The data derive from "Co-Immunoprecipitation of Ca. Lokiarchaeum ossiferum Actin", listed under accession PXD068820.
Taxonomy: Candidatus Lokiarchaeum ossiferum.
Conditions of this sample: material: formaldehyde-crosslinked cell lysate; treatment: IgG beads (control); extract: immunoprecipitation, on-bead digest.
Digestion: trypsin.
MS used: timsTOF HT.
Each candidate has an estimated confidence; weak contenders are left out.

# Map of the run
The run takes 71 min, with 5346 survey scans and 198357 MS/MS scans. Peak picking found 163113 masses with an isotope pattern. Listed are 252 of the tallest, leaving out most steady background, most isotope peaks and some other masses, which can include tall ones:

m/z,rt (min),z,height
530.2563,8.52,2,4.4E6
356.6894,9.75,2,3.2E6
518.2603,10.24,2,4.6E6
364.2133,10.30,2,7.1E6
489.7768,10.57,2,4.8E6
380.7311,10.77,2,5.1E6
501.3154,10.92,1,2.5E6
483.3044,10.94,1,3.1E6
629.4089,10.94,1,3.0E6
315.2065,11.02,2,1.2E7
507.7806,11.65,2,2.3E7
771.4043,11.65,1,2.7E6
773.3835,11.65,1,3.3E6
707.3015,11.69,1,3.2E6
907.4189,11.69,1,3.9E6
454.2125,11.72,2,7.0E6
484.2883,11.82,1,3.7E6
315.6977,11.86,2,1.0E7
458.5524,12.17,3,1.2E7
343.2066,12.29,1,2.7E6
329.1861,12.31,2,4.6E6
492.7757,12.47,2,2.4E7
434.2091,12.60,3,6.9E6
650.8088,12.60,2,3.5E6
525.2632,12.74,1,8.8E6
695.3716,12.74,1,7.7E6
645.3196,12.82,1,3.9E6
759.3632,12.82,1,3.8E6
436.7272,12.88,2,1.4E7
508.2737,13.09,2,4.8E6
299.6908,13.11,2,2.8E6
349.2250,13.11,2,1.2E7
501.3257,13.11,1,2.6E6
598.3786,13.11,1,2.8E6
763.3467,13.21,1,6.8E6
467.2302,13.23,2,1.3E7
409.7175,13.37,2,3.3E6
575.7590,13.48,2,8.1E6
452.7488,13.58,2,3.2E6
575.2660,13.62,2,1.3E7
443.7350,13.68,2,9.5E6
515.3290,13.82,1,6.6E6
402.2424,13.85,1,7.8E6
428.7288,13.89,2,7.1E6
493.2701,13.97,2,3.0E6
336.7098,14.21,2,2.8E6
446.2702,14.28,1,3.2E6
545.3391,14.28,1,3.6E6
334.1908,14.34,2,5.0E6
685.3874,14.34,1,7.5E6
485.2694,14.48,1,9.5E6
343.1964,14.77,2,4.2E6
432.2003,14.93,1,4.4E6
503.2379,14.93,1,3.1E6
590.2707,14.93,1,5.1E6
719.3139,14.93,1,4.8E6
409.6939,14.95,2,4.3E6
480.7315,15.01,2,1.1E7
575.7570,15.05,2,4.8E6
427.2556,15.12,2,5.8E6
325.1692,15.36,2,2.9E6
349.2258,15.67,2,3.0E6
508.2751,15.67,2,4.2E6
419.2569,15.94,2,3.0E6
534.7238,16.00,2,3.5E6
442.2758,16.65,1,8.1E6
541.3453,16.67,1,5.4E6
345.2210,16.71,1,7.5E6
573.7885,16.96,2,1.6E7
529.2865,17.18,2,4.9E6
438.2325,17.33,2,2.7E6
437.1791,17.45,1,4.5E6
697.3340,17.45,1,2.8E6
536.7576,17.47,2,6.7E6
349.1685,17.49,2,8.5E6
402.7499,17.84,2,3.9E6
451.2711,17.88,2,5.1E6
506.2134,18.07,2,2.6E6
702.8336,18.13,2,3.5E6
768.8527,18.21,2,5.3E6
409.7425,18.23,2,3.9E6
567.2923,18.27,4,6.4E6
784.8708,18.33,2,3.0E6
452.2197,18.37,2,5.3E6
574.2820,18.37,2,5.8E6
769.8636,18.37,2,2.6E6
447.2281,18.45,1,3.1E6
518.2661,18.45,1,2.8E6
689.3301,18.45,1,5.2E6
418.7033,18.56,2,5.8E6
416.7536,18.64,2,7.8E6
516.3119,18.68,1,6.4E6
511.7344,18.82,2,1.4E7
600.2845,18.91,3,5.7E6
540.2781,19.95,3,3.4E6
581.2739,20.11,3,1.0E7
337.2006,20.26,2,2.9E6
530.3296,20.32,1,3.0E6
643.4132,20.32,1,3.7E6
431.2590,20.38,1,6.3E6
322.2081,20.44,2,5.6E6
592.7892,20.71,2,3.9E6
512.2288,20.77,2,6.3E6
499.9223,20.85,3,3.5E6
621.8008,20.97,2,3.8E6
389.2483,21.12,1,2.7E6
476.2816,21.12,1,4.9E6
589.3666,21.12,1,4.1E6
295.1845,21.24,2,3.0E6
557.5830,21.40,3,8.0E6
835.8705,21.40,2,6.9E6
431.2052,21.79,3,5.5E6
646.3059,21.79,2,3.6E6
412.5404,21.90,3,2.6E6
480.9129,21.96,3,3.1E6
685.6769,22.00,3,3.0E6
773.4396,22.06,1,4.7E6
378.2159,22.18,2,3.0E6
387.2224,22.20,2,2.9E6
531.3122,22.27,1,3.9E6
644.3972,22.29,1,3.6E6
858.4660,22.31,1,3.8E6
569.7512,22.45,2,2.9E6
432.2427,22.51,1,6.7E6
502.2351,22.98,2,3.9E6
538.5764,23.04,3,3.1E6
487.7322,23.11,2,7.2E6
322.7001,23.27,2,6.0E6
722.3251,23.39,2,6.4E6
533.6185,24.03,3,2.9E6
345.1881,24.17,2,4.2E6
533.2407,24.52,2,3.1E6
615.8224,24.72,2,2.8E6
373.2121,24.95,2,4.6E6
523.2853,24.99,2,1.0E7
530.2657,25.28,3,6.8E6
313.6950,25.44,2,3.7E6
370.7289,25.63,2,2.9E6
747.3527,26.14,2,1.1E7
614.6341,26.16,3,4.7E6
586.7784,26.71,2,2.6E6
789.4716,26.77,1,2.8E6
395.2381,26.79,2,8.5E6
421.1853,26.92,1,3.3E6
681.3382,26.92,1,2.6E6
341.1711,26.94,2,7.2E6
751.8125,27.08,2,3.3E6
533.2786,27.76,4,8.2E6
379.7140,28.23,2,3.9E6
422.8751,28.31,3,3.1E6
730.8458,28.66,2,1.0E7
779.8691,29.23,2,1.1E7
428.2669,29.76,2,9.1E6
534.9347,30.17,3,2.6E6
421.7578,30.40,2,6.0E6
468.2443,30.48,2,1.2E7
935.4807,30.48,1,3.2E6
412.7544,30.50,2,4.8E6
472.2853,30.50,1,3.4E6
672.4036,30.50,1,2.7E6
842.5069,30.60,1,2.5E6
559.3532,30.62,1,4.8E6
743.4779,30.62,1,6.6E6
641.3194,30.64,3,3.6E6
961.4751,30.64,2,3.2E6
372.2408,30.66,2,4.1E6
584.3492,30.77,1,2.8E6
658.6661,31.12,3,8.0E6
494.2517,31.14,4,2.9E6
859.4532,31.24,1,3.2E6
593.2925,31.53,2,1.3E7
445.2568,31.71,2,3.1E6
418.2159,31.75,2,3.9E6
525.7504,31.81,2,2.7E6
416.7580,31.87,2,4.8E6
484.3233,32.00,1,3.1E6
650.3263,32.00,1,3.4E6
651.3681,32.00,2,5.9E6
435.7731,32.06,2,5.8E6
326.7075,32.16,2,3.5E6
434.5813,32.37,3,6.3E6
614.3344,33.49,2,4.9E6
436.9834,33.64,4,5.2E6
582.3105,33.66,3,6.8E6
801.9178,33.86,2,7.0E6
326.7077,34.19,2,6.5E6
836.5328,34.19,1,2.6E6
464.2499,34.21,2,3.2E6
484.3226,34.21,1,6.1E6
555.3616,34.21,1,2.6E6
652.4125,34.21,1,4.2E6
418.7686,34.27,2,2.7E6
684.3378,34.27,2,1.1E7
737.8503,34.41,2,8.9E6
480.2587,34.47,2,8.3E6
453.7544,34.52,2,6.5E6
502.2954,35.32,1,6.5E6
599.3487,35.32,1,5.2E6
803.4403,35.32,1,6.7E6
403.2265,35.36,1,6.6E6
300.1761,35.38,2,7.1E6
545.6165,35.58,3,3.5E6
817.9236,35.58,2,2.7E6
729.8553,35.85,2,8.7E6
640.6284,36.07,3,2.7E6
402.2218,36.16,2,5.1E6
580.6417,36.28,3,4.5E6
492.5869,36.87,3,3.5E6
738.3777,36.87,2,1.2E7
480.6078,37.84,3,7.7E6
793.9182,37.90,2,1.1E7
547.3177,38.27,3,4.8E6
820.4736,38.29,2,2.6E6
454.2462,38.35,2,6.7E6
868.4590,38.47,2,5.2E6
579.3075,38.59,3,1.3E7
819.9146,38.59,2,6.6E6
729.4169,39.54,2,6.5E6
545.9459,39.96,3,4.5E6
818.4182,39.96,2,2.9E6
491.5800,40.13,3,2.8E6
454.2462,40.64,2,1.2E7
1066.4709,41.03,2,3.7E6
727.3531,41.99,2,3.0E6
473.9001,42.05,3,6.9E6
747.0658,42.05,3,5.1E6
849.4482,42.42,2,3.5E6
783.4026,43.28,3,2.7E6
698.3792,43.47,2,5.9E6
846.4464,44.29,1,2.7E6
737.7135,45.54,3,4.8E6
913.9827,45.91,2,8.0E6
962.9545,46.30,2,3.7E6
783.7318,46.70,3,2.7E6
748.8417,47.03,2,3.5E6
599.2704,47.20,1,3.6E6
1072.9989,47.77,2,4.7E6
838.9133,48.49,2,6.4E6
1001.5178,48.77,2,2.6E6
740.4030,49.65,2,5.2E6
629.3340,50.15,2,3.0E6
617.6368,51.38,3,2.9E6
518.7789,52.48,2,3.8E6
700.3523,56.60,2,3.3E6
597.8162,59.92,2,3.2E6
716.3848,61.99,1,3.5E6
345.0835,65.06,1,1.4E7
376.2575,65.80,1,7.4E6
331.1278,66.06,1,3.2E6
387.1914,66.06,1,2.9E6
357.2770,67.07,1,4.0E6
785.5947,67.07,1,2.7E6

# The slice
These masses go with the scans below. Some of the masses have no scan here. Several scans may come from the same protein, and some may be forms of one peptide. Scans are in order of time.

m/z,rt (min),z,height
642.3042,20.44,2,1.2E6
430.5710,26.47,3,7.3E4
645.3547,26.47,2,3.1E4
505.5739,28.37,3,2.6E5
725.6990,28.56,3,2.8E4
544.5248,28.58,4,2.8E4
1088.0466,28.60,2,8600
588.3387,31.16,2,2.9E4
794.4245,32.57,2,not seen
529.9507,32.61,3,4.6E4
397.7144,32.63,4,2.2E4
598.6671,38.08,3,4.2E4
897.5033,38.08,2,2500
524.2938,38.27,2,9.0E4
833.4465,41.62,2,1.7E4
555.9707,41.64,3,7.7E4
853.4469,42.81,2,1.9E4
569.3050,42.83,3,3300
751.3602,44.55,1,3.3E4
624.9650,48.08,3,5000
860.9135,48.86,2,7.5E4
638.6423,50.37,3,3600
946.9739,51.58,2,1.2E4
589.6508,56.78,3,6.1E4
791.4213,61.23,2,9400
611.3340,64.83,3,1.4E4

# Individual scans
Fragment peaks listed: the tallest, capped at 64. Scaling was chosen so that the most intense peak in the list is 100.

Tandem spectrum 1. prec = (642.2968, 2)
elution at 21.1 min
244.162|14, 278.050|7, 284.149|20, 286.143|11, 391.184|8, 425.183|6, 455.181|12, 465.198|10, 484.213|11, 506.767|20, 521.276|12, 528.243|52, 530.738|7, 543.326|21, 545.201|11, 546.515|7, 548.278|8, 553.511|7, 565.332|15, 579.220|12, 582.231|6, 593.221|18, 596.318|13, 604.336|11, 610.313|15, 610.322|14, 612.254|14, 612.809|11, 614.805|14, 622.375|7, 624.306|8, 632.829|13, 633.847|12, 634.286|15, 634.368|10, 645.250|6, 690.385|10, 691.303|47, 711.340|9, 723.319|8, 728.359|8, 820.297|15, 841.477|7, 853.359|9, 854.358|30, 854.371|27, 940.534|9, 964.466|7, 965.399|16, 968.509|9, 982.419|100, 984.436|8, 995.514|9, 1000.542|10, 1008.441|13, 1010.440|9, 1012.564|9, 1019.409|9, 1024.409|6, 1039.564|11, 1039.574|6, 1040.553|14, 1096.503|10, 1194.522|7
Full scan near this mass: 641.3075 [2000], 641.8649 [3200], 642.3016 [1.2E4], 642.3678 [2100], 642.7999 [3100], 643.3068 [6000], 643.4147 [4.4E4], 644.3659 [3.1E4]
Identified fragments:
y3 +DEK	391.184
y4 +H	528.243
y5 +Y	691.303
y6 +Y	854.371
y7 +Q	982.419
b8	1008.441
y7-NH3	965.399
YHDE internal	545.201
YYHD internal	579.220
Candidate: TSIQYYHDEK, 99%

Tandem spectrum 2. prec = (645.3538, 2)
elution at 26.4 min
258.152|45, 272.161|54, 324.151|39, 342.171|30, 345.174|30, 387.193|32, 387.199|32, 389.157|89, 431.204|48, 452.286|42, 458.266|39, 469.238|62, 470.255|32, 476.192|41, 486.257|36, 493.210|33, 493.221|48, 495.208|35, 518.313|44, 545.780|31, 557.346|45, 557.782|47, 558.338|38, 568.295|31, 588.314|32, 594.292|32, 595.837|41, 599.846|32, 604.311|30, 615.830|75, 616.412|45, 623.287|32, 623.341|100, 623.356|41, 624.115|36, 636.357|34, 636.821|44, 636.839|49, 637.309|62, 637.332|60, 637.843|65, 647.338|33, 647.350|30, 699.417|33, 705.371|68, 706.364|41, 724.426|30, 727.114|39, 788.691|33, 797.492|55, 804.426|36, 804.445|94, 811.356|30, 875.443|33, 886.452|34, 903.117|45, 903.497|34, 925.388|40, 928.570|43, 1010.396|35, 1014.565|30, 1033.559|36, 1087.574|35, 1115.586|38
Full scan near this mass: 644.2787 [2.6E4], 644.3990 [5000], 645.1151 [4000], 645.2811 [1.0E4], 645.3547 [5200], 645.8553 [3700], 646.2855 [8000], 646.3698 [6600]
Identified fragments:
y4	493.221
y6 +IV	705.371
y7 +V	804.445
y8 +V	903.497
b2 +TR	258.152
b3 +E	387.199
b4 +V	486.257
b7 +VIV	797.492
b10 +SAC(+57.02)	1115.586
y3-NH3	389.157
y4-NH3	476.192
b4-NH3	469.238
p-H2O(2+)	636.357
p-NH3(2+)	636.839
Candidate: TREVVIVSAC(+57.02)R, 98%

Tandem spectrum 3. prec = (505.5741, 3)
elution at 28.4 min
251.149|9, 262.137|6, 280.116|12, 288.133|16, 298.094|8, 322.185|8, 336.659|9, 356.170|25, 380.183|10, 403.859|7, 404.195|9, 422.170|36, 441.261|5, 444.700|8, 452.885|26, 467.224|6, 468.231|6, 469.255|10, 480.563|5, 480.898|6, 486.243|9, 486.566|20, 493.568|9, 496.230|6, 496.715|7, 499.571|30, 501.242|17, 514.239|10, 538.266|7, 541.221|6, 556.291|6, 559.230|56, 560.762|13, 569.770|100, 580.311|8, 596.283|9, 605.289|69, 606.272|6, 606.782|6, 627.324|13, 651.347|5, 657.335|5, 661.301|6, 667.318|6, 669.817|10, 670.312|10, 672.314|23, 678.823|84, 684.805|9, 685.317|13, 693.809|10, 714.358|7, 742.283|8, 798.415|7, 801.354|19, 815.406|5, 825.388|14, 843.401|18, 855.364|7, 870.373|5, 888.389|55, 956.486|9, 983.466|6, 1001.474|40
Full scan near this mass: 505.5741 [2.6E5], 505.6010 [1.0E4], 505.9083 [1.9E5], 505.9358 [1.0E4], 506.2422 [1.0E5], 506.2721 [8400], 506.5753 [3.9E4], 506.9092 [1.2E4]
Identified fragments: nothing assigned
Candidate: none found

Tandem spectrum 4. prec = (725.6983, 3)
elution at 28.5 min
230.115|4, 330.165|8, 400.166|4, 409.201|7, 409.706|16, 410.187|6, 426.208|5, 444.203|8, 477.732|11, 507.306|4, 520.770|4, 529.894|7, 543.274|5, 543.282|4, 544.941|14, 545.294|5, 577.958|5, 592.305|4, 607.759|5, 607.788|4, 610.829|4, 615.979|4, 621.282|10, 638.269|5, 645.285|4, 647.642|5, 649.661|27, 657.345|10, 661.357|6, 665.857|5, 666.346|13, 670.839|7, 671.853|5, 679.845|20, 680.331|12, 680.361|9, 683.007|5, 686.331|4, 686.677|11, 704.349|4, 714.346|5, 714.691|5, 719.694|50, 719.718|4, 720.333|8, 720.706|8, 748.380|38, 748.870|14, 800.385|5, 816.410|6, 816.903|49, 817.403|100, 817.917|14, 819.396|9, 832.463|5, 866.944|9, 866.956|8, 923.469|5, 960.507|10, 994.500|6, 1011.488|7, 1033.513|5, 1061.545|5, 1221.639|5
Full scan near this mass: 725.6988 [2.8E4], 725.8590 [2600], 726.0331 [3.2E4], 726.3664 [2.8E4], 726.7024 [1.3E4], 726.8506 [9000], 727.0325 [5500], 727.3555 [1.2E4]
Identified fragments:
y6	621.282
y7 +V	720.333
y8 +P	817.403
y8(2+)	409.201
y9(2+) +H	477.732
y10 +G	1011.488
y16(2+)	748.380
y17(2+) +H	816.903
y19(2+) +NV	923.469
y19(3+)	615.979
y20(3+) +T	649.661
b3 +EVT	330.165
b4 +N	444.203
b5 +V	543.274
b6 +H	680.331
b10	994.500
b13 +GLG	1221.639
b14(2+) +H	679.845
y8-NH3	800.385
b11-H2O	1033.513
b14-H2O(2+)	670.839
p-H2O(3+)	719.694
TGA internal	230.115
Candidate: EVTNVHGSGIGLGHPVGC(+57.02)TGAR, 90%

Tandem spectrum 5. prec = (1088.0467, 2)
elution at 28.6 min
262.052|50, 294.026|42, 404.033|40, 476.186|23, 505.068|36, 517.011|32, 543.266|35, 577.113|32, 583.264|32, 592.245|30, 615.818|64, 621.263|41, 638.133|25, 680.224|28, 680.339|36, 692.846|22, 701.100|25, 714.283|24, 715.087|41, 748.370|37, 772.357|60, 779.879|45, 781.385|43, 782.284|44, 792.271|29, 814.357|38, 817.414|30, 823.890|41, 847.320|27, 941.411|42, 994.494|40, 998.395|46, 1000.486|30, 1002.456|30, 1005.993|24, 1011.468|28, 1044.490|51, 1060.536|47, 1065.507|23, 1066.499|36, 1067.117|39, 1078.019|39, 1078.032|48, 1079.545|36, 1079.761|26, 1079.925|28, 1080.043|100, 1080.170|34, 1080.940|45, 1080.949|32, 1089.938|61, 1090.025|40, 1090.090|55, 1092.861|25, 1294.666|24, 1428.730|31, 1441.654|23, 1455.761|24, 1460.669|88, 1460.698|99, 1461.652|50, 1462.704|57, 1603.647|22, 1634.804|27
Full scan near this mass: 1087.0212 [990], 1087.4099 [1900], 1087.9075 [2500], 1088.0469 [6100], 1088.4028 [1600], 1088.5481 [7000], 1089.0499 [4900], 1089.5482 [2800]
Same neutral mass as scan 4, in a different charge state and at about the same time. The peaks in common include scan 4's b5, b6, b10, y8, y10 and y16(2+).
Identified fragments:
y8	817.414
y10 +GH	1011.468
y13 +IGL	1294.666
y16(2+) +GSG	748.370
b5	543.266
b6 +H	680.339
b10	994.494
b15	1455.761
p-NH3(2+)	1079.545
Candidate: EVTNVHGSGIGLGHPVGC(+57.02)TGAR, 90%

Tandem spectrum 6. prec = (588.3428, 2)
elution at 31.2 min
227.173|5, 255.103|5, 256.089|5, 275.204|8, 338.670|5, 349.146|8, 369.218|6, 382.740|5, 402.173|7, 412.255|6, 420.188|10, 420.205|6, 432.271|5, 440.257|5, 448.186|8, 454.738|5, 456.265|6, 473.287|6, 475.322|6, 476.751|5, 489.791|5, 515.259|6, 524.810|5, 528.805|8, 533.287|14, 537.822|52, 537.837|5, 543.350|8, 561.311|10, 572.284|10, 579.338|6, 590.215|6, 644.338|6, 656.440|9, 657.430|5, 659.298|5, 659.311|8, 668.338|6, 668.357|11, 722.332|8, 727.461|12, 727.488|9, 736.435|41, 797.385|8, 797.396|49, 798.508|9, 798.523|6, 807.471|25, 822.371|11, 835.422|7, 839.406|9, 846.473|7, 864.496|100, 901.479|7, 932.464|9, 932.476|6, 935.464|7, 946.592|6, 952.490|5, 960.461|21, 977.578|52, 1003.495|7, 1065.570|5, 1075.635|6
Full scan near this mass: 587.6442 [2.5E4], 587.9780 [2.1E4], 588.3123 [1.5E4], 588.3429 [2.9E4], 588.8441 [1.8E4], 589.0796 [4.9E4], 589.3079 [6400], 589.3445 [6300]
Identified fragments:
y2 +KK	275.204
y4 +SL	475.322
y7 +FGG	736.435
y8 +A	807.471
y9 +G	864.496
y10 +I	977.578
y11(2+) +P	537.822
b4	369.218
b5 +A	440.257
b7 +FG	644.338
b10 +GSL	901.479
y9-H2O	846.473
y11-H2O(2+)	528.805
a5	412.255
p-H2O(2+)	579.338
Candidate: TPIGAFGGSLKK, 99%

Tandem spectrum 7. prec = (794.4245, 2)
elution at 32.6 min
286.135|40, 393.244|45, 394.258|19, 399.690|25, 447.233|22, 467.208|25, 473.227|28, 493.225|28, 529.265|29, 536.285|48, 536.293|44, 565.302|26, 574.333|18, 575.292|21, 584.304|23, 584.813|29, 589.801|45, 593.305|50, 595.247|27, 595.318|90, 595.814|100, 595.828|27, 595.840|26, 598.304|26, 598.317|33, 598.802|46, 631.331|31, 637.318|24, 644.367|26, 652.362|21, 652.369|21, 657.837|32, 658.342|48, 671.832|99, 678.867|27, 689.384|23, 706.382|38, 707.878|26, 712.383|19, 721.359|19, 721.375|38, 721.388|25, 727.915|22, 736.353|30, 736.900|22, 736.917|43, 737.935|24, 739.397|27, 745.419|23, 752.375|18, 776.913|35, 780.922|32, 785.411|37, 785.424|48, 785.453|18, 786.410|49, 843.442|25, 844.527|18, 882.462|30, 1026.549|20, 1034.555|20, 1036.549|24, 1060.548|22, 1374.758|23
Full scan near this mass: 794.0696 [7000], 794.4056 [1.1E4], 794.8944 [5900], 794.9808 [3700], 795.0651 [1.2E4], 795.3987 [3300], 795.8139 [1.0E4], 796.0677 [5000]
Identified fragments:
y3 +FVK	393.244
y8	882.462
y11(2+) +HGL	595.318
y14(2+) +GLI	736.917
b3 +DGL	286.135
b5 +IH	536.285
b6 +G	593.305
b7 +L	706.382
b8 +H	843.442
b12(2+)	598.304
b13(2+) +F	671.832
b14(2+) +V	721.375
y10-H2O	1034.555
y14-H2O(2+)	727.915
b6-H2O	575.292
p-H2O(2+)	785.424
Candidate: DGLIHGLHAGSHFVK, 99%

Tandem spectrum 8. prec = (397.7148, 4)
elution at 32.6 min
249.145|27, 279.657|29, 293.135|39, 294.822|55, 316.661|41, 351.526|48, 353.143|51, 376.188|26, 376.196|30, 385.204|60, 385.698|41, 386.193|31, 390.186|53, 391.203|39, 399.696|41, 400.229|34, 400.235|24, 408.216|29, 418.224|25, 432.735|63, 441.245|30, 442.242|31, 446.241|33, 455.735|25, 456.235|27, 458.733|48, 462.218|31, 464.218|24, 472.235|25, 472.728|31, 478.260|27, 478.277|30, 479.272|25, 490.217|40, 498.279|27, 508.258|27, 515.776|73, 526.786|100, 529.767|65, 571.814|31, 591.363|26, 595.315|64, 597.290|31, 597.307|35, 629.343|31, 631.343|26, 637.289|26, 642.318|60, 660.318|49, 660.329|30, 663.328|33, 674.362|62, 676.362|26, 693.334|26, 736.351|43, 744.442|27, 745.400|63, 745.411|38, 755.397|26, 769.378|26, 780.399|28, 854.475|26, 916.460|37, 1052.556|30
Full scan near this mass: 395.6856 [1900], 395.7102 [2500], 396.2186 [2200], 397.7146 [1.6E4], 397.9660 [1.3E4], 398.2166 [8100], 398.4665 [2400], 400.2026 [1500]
Identified fragments:
y6	674.362
y7 +A	745.400
y8(3+) +H	294.822
y9(2+) +L	498.279
y10 +G	1052.556
y10(2+)	526.786
y10(3+)	351.526
y11(2+) +H	595.315
b11(2+)	529.767
Candidate: DGLIHGLHAGSHFVK, 99%

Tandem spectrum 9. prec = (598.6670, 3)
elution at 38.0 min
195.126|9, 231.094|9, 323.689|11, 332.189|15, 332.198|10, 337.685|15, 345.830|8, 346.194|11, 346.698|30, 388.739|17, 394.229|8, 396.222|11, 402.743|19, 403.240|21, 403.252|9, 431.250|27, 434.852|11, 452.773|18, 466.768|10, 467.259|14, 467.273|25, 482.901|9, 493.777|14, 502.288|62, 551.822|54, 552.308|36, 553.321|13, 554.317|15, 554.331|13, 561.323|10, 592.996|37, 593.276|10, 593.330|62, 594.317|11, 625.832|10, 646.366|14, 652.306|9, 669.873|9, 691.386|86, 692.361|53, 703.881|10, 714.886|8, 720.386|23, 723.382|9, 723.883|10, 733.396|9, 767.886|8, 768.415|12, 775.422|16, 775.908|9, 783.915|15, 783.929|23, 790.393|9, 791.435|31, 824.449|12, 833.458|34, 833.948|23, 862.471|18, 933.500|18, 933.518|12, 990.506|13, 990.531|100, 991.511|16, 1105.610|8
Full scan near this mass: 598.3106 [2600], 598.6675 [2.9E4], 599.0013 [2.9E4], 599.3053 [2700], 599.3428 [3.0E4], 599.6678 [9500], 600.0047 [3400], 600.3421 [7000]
Identified fragments:
y5	561.323
y6 +M	692.361
y7 +V	791.435
y7(2+)	396.222
y8 +A	862.471
y9 +A	933.500
y9(2+)	467.259
y10 +G	990.531
y11(2+) +L	552.308
y15(2+)	783.915
y16(2+) +V	833.458
b5	554.331
b6 +H	691.386
b6(2+)	346.194
b7(2+) +L	402.743
b8(2+) +G	431.250
b9(2+) +A	466.768
b10(2+) +A	502.288
b11(2+) +V	551.822
b16(2+)	824.449
b6-NH3(2+)	337.685
b7-NH3(2+)	394.229
b10-NH3(2+)	493.777
b14-H2O(2+)	723.382
b14-NH3(2+)	723.883
p-NH3(3+)	592.996
p-NH3(3+)+i	593.330
Candidate: KVQTPHLGAAVMTEAIK, 99%

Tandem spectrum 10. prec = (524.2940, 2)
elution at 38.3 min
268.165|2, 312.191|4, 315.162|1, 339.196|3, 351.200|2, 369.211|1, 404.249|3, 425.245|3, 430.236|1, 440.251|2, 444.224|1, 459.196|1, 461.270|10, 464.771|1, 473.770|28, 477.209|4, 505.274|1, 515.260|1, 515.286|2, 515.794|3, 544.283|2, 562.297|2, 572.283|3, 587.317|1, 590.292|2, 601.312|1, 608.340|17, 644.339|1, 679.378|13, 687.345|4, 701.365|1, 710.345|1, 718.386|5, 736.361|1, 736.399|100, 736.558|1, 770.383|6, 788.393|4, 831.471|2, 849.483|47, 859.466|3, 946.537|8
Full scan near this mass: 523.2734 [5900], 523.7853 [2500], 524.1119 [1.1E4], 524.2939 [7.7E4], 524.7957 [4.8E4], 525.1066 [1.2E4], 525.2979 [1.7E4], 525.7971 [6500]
Compared with scan 6, this peptide measures about 128.10 Da lighter. Recurring here: scan 6's b4, b5 and b7. Shifted by that mass, divided by the ion's charge: scan 6's y7 to 608.340 (y6 here), y8 to 679.378 (y7 here), y9 to 736.399 (y8 here), y10 to 849.483 (y9 here), y11(2+) to 473.770 (y10(2+) here).
Identified fragments:
y4	404.249
y5 +G	461.270
y6 +F	608.340
y7 +A	679.378
y8 +G	736.399
y9 +I	849.483
y9(2+)	425.245
y10 +P	946.537
y10(2+)	473.770
b3 +TPI	312.191
b4 +G	369.211
b5 +A	440.251
b6 +F	587.317
b7 +G	644.339
b8 +G	701.365
b9 +S	788.393
y8-H2O	718.386
y9-H2O	831.471
y10-H2O(2+)	464.771
b4-H2O	351.200
b9-H2O	770.383
p-H2O(2+)	515.286
PIG internal	268.165
Candidate: TPIGAFGGSLK, 99%

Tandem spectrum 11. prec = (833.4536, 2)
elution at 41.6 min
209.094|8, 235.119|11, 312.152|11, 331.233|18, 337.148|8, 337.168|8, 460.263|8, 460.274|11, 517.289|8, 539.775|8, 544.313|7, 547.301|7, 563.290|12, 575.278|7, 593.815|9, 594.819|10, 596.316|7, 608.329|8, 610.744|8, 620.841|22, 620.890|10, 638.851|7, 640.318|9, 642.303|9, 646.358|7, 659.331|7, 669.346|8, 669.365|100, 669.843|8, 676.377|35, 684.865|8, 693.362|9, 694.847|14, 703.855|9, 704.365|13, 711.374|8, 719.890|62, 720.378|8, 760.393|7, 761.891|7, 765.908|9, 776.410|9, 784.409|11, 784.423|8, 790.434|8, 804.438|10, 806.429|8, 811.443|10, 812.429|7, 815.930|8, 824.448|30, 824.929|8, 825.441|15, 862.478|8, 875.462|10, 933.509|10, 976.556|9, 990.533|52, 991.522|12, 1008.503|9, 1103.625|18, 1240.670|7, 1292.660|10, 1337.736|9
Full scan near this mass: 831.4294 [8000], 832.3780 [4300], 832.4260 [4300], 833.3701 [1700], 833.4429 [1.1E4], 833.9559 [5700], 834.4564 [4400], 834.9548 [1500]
Against scan 9, the neutral mass is about 128.09 Da lighter. Recurring here: scan 9's y8, y9 and y10. Moved by the same mass, divided by the ion's charge: that scan's b6 to 563.290 (b5 here), b16(2+) to 760.393 (b15(2+) here).
Identified fragments:
y3 +AIK	331.233
y4 +E	460.274
y8	862.478
y9 +A	933.509
y10 +G	990.533
y11 +L	1103.625
y12 +H	1240.670
y12(2+)	620.841
y13 +P	1337.736
y13(2+)	669.365
y14(2+) +T	719.890
b5	563.290
b6 +L	676.377
b8 +GA	804.438
b9 +A	875.462
b14(2+)	703.855
b15(2+) +I	760.393
y14-NH3(2+)	711.374
b3-NH3	312.152
b12-H2O(2+)	594.819
b13-H2O(2+)	659.331
b14-H2O(2+)	694.847
p-H2O(2+)	824.448
p-NH3(2+)	824.929
PH internal	235.119
PHLGAA internal	547.301
Candidate: VQTPHLGAAVMTEAIK, 99%

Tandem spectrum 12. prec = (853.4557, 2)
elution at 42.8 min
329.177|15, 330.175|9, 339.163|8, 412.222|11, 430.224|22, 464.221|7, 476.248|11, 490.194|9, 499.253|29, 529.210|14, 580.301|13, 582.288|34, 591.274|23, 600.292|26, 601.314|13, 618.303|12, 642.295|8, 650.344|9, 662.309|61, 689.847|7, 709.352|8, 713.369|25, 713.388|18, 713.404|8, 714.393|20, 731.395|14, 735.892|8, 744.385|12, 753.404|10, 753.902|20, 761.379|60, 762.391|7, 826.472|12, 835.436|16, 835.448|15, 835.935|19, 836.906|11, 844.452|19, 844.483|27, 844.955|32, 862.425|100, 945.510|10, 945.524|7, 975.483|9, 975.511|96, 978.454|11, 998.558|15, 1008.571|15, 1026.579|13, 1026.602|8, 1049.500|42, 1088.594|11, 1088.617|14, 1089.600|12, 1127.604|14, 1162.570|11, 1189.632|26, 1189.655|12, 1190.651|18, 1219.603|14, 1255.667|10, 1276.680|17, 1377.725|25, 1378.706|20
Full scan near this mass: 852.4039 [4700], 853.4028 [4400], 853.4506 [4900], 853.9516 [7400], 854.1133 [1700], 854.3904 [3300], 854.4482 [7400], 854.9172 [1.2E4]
Identified fragments:
y5	476.248
y6 +D	591.274
y7 +A	662.309
y8 +V	761.379
y9 +T	862.425
y10 +L	975.511
y11 +I	1088.594
y12 +T	1189.632
y13 +S	1276.680
y14 +T	1377.725
y15(2+) +Q	753.404
b3 +SLQ	329.177
b4 +T	430.224
b6 +ST	618.303
b7 +I	731.395
b8 +L	844.483
b9 +T	945.524
y15-H2O(2+)	744.385
b4-H2O	412.222
b5-H2O	499.253
b6-H2O	600.292
b7-H2O	713.388
b8-H2O	826.472
b10-H2O	1026.579
p-H2O(2+)	844.452
p-H2O(2+)+i	844.955
y11+i	1089.600
Candidate: SLQTSTILTVADNSGAK, 99%

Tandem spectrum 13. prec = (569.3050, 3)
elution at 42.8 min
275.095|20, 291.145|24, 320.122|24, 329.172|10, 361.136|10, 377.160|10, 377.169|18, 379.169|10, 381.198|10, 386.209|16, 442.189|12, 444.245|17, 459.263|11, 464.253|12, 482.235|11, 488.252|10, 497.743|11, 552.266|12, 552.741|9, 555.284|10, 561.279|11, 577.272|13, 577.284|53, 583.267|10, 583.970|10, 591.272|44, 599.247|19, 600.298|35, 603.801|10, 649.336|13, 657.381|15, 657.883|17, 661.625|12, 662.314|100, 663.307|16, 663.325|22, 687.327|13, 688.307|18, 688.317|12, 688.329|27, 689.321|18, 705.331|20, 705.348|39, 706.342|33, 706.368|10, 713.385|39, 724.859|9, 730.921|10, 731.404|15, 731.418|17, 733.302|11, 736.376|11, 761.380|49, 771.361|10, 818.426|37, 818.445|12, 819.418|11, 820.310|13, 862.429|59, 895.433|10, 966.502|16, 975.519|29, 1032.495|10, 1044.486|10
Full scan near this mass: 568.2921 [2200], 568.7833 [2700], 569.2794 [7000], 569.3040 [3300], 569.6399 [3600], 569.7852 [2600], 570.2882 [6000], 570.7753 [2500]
Same neutral mass as scan 12, at another charge and at about the same time. The peaks in common include that scan's b7, y6, y7, y8, y9 and y10.
Identified fragments:
y6	591.272
y7 +A	662.314
y8 +V	761.380
y8(2+)	381.198
y9 +T	862.429
y10 +L	975.519
y10(2+)	488.252
b7	731.404
b6-H2O	600.298
b7-H2O	713.385
Candidate: SLQTSTILTVADNSGAK, 90%

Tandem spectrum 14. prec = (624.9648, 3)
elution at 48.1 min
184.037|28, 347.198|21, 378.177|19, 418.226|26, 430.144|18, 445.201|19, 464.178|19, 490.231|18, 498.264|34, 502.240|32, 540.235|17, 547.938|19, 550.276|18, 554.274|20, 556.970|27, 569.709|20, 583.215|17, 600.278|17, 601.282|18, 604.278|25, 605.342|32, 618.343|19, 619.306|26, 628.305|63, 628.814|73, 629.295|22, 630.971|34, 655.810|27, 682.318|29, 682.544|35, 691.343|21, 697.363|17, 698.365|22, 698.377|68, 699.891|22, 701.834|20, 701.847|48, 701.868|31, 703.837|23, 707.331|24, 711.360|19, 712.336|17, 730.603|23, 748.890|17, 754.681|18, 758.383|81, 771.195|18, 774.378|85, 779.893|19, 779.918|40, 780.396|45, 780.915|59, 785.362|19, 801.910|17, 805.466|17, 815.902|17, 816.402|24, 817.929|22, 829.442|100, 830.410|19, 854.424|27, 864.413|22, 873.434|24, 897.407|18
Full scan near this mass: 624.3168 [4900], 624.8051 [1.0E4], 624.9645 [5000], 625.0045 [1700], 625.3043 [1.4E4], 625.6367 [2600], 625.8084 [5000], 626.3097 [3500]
Identified fragments:
y6	774.378
y7 +V	873.434
y11(2+)	628.305
y12(2+) +F	701.847
y13(2+) +L	758.383
y14(2+) +D	815.902
y11-H2O(2+)	619.306
y15-NH3(2+)	864.413
b6-H2O	600.278
NDLF internal	490.231
y14(2+)+i	816.402
Candidate: GANDLFSASHVPEEMLR, 90%

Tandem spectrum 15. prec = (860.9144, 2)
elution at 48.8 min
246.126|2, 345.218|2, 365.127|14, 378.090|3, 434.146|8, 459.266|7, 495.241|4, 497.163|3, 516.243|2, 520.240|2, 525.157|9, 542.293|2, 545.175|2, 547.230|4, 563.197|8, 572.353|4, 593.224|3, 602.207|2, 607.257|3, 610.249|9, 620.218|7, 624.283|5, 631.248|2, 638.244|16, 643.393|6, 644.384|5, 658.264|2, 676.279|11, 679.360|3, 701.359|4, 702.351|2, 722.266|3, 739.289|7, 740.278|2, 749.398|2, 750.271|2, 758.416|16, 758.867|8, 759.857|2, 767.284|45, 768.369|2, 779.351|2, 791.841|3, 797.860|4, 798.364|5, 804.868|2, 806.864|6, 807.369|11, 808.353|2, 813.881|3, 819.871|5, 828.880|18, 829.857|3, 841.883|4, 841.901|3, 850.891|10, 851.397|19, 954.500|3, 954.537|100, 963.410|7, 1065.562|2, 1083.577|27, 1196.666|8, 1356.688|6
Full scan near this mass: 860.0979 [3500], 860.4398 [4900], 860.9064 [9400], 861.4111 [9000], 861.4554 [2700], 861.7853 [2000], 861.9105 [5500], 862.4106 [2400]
Identified fragments:
y4	459.266
y5 +L	572.353
y6 +A	643.393
y7 +D	758.416
y9 +PV	954.537
y10 +E	1083.577
y10(2+)	542.293
y11 +L	1196.666
y12 +C(+57.02)	1356.688
y13(2+) +C(+57.02)	758.867
b3 +FGC(+57.02)	365.127
b4 +C(+57.02)	525.157
b5 +L	638.244
b6 +E	767.284
b8 +PV	963.410
y10-H2O	1065.562
a4	497.163
a5	610.249
a6	739.289
GC(+57.02)C(+57.02) internal	378.090
C(+57.02)C(+57.02)LE internal	563.197
Candidate: FGC(+57.02)C(+57.02)LEPVDALNVAR, 99%

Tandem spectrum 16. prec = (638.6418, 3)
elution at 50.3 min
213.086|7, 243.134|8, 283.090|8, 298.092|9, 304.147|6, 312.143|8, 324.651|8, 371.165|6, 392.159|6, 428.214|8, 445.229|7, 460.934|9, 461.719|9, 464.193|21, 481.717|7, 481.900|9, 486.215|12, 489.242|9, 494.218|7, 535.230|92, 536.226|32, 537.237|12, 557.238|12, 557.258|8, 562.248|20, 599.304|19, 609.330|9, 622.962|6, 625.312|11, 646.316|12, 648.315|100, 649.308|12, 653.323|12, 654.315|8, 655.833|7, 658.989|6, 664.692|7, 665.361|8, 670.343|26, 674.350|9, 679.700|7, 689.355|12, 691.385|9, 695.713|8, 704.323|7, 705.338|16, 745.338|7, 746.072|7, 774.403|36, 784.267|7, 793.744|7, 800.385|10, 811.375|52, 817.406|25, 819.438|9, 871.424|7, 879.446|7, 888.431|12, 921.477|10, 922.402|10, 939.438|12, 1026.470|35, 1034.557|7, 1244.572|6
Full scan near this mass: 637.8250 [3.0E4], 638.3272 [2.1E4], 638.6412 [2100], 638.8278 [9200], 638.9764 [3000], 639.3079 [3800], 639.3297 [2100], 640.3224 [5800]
Identified fragments:
y3 +C(+57.02)ER	464.193
y4 +A	535.230
y5 +L	648.315
y6 +Y	811.375
y7 +Q	939.438
y8 +S	1026.470
y10 +FA	1244.572
b2 +IE	243.134
b5 +INE	599.304
b6 +A	670.343
b7 +F	817.406
y7-NH3	922.402
y11-H2O(2+)	649.308
b7-NH3	800.385
b8-NH3	871.424
INEA internal	428.214
Candidate: IEINEAFASQYLAC(+57.02)ER, 99%

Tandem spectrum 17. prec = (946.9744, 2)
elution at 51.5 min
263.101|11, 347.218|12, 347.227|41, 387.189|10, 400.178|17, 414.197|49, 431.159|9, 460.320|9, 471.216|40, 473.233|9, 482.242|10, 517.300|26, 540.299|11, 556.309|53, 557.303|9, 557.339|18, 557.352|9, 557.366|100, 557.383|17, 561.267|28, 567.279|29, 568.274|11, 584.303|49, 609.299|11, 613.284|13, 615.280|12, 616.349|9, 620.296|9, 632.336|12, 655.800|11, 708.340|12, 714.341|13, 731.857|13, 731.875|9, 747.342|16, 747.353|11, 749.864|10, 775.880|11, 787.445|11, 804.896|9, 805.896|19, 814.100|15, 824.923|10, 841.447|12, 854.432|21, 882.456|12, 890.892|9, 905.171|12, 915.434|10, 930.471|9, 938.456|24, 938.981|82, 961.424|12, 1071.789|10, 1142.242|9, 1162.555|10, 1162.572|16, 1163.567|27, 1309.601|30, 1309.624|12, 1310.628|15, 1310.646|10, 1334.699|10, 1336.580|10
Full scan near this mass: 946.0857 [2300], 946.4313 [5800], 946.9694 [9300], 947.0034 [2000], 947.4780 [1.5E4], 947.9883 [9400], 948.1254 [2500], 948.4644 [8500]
Identified fragments:
y3 +TVK	347.227
y4 +I	460.320
y5 +P	557.366
y10	1162.572
y11 +F	1309.624
y14(2+) +EGI	804.896
y15(2+) +V	854.432
b4	414.197
b5 +G	471.216
b6 +I	584.303
b9 +FDD	961.424
b12 +EM(+15.99)V	1336.580
y13-NH3(2+)	731.857
b6-NH3	567.279
b7-NH3	714.341
a6	556.309
p-NH3(2+)	938.456
y11+i	1310.628
Candidate: ANVEGIFDDEM(+15.99)VPITVK, 99%

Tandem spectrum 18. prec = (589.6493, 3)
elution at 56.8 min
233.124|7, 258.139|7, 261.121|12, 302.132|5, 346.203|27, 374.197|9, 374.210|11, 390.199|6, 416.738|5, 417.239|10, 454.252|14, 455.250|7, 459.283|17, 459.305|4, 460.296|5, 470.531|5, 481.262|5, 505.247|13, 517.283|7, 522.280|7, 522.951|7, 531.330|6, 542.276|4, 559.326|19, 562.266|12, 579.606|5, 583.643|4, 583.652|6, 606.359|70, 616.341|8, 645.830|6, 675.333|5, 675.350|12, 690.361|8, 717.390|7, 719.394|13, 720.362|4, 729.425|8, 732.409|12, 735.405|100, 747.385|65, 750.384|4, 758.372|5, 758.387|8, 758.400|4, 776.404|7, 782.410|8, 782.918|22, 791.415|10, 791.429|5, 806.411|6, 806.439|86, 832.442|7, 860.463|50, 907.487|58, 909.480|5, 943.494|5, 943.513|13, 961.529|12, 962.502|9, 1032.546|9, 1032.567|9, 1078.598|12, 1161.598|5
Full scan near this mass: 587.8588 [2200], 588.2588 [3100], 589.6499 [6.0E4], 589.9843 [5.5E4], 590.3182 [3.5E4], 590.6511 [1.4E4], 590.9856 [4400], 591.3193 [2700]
Identified fragments:
y3 +AQK	346.203
y5 +FL	606.359
y6 +E	735.405
y7 +A	806.439
y8 +T	907.487
y8(2+)	454.252
y14(2+)	791.415
b5	559.326
b6 +M	690.361
b7 +G	747.385
b7(2+)	374.197
b8 +L	860.463
b9 +T	961.529
b9(2+)	481.262
b10 +A	1032.546
b11 +E	1161.598
y6-H2O	717.390
y14-H2O(2+)	782.410
y14-NH3(2+)	782.918
b9-H2O	943.513
b12-H2O(2+)	645.830
a5	531.330
a7	719.394
p-H2O(3+)	583.652
PY internal	261.121
TAE internal	302.132
PYI internal	374.210
EFL internal	390.199
PYIM internal	505.247
PYIMG internal	562.266
PYIMGL internal	675.350
Candidate: GKPYIMGLTAEFLAQK, 99%

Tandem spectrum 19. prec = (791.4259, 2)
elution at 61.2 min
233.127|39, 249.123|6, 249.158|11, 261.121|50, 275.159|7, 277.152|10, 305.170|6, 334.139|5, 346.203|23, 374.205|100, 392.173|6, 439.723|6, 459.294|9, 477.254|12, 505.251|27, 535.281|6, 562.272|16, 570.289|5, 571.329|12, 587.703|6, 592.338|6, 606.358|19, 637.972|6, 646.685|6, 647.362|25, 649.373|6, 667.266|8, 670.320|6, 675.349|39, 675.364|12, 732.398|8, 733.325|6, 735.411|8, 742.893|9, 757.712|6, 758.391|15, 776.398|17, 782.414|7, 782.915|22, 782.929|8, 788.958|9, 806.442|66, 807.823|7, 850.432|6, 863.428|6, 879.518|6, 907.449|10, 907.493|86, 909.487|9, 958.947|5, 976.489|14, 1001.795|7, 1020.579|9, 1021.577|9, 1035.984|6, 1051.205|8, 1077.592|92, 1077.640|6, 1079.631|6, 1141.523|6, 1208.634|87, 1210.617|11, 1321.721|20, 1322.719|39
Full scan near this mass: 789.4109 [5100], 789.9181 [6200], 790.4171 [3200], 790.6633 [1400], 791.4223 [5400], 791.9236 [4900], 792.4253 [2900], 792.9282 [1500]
Relative to scan 18, this peptide measures about 185.09 Da lighter. The peaks in common include scan 18's y3, y5, y6, y7 and y8. Shifted by that mass: scan 18's b11 to 976.489 (b9 here).
Identified fragments:
y3 +AQK	346.203
y4 +L	459.294
y5 +F	606.358
y6 +E	735.411
y7 +A	806.442
y8 +T	907.493
y9 +L	1020.579
y10 +G	1077.592
y11 +M	1208.634
y12 +I	1321.721
y13(2+) +Y	742.893
b2 +PY	261.121
b3 +I	374.205
b4 +M	505.251
b5 +G	562.272
b6 +L	675.349
b7 +T	776.398
b9 +AE	976.489
b7-H2O	758.391
a2	233.127
a4	477.254
a6	647.362
p-H2O(2+)	782.414
p-NH3(2+)	782.915
YI-CO internal	249.158
YI internal	277.152
y9+i	1021.577
Candidate: PYIMGLTAEFLAQK, 99%

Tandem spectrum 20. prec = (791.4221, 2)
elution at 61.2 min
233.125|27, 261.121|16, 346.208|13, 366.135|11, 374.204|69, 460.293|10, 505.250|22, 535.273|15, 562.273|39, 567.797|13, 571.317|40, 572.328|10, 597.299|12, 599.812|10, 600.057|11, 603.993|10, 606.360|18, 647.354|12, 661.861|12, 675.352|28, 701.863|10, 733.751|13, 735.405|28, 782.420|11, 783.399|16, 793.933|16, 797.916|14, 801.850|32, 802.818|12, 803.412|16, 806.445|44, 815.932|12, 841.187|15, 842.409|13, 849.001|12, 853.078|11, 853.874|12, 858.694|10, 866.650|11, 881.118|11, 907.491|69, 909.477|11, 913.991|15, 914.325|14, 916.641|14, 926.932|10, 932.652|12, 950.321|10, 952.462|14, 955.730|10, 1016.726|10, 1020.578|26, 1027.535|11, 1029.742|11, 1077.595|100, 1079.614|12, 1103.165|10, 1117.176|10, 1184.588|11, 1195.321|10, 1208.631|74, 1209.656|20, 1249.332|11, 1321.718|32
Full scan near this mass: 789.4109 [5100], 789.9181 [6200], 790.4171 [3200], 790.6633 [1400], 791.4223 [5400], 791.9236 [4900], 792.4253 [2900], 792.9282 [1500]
Same precursor as scan 19 and at about the same time. Recurring here: that scan's y5, y6, y7, y8, y9, y10, y11 and y12.
Identified fragments:
y3 +AQK	346.208
y5 +FL	606.360
y6 +E	735.405
y7 +A	806.445
y8 +T	907.491
y9 +L	1020.578
y10 +G	1077.595
y11 +M	1208.631
y12 +I	1321.718
b2 +PY	261.121
b3 +I	374.204
b4 +M	505.250
b5 +G	562.273
b6 +L	675.352
a2	233.125
a6	647.354
p-H2O(2+)	782.420
Candidate: PYIMGLTAEFLAQK, 99%

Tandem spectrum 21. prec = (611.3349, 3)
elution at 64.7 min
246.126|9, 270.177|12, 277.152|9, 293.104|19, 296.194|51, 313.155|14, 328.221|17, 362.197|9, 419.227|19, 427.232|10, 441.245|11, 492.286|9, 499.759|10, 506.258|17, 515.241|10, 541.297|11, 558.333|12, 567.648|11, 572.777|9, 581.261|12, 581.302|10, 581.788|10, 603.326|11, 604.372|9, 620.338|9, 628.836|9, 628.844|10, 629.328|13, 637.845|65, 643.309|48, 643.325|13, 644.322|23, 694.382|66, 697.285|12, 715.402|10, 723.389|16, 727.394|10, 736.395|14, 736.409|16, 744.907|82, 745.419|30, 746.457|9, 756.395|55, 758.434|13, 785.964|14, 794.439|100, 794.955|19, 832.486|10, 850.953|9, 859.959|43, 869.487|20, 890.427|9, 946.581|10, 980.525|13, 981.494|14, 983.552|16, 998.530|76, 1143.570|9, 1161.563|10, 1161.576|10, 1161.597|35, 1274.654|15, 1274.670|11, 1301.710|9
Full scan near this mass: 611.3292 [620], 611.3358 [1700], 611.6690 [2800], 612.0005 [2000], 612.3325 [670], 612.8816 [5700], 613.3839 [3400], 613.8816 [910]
Identified fragments:
y3 +NTK	362.197
y4 +G	419.227
y5 +S	506.258
y6 +H	643.309
y7 +I	756.395
y8 +L	869.487
y9 +E	998.530
y9(2+)	499.759
y10 +Y	1161.597
y10(2+)	581.302
y11 +L	1274.670
y11(2+)	637.845
y12(2+) +L	694.382
y13(2+) +T	744.907
y14(2+) +V	794.439
y15(2+) +M	859.959
b5	558.333
y6-H2O(2+)	313.155
y9-H2O	980.525
y9-NH3	981.494
y10-H2O	1143.570
y10-NH3(2+)	572.777
y11-H2O(2+)	628.836
y11-NH3(2+)	629.328
y13-NH3(2+)	736.395
y15-H2O(2+)	850.953
b4-H2O	427.232
LY internal	277.152
TLL internal	328.221
Candidate: IMVTLLYELIHSGNTK, 99%

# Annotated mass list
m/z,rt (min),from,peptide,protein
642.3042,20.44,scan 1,TSIQYYHDEK,DUF2785 domain-containing protein (A0ABY6HSV3)
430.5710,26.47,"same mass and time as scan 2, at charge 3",TREVVIVSAC(+57.02)R,3-ketoacyl-CoA thiolase (A0ABY6HP46)
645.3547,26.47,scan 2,TREVVIVSAC(+57.02)R,3-ketoacyl-CoA thiolase (A0ABY6HP46)
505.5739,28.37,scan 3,no label,-
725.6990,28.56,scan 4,EVTNVHGSGIGLGHPVGC(+57.02)TGAR,3-ketoacyl-CoA thiolase (A0ABY6HP46)
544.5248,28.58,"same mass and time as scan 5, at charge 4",EVTNVHGSGIGLGHPVGC(+57.02)TGAR,3-ketoacyl-CoA thiolase (A0ABY6HP46)
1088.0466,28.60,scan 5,EVTNVHGSGIGLGHPVGC(+57.02)TGAR,3-ketoacyl-CoA thiolase (A0ABY6HP46)
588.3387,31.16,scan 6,TPIGAFGGSLKK,3-ketoacyl-CoA thiolase (A0ABY6HP46)
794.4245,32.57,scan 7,DGLIHGLHAGSHFVK,3-ketoacyl-CoA thiolase (A0ABY6HP46)
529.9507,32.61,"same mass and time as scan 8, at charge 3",DGLIHGLHAGSHFVK,3-ketoacyl-CoA thiolase (A0ABY6HP46)
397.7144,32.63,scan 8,DGLIHGLHAGSHFVK,3-ketoacyl-CoA thiolase (A0ABY6HP46)
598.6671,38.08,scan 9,KVQTPHLGAAVMTEAIK,3-ketoacyl-CoA thiolase (A0ABY6HP46)
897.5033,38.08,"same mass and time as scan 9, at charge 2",KVQTPHLGAAVMTEAIK,3-ketoacyl-CoA thiolase (A0ABY6HP46)
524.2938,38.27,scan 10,TPIGAFGGSLK,3-ketoacyl-CoA thiolase (A0ABY6HP46)
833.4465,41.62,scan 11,VQTPHLGAAVMTEAIK,3-ketoacyl-CoA thiolase (A0ABY6HP46)
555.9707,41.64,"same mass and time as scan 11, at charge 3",VQTPHLGAAVMTEAIK,3-ketoacyl-CoA thiolase (A0ABY6HP46)
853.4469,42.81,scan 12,SLQTSTILTVADNSGAK,rpl14
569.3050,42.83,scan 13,SLQTSTILTVADNSGAK,rpl14
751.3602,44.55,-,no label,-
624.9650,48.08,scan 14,GANDLFSASHVPEEMLR,ADP-dependent ribose-1-phosphate kinase (A0ABY6HNW8)
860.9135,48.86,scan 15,FGC(+57.02)C(+57.02)LEPVDALNVAR,3-ketoacyl-CoA thiolase (A0ABY6HP46)
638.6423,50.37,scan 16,IEINEAFASQYLAC(+57.02)ER,3-ketoacyl-CoA thiolase (A0ABY6HP46)
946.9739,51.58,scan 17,ANVEGIFDDEM(+15.99)VPITVK,3-ketoacyl-CoA thiolase (A0ABY6HP46)
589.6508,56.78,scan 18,GKPYIMGLTAEFLAQK,3-ketoacyl-CoA thiolase (A0ABY6HP46)
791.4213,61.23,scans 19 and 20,PYIMGLTAEFLAQK,3-ketoacyl-CoA thiolase (A0ABY6HP46)
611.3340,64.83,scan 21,IMVTLLYELIHSGNTK,3-ketoacyl-CoA thiolase (A0ABY6HP46)

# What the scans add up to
- Scans 2, 4, 5, 6, 7, 8, 9, 10, 11, 15, 16, 17, 18, 19, 20 and 21: 13 peptides of 3-ketoacyl-CoA thiolase (NEF87_001581, A0ABY6HP46). These scans cover residues 70-108, 122-136, 210-224, 236-251, 273-289, 399-414 and 421-458 of its 478 residues.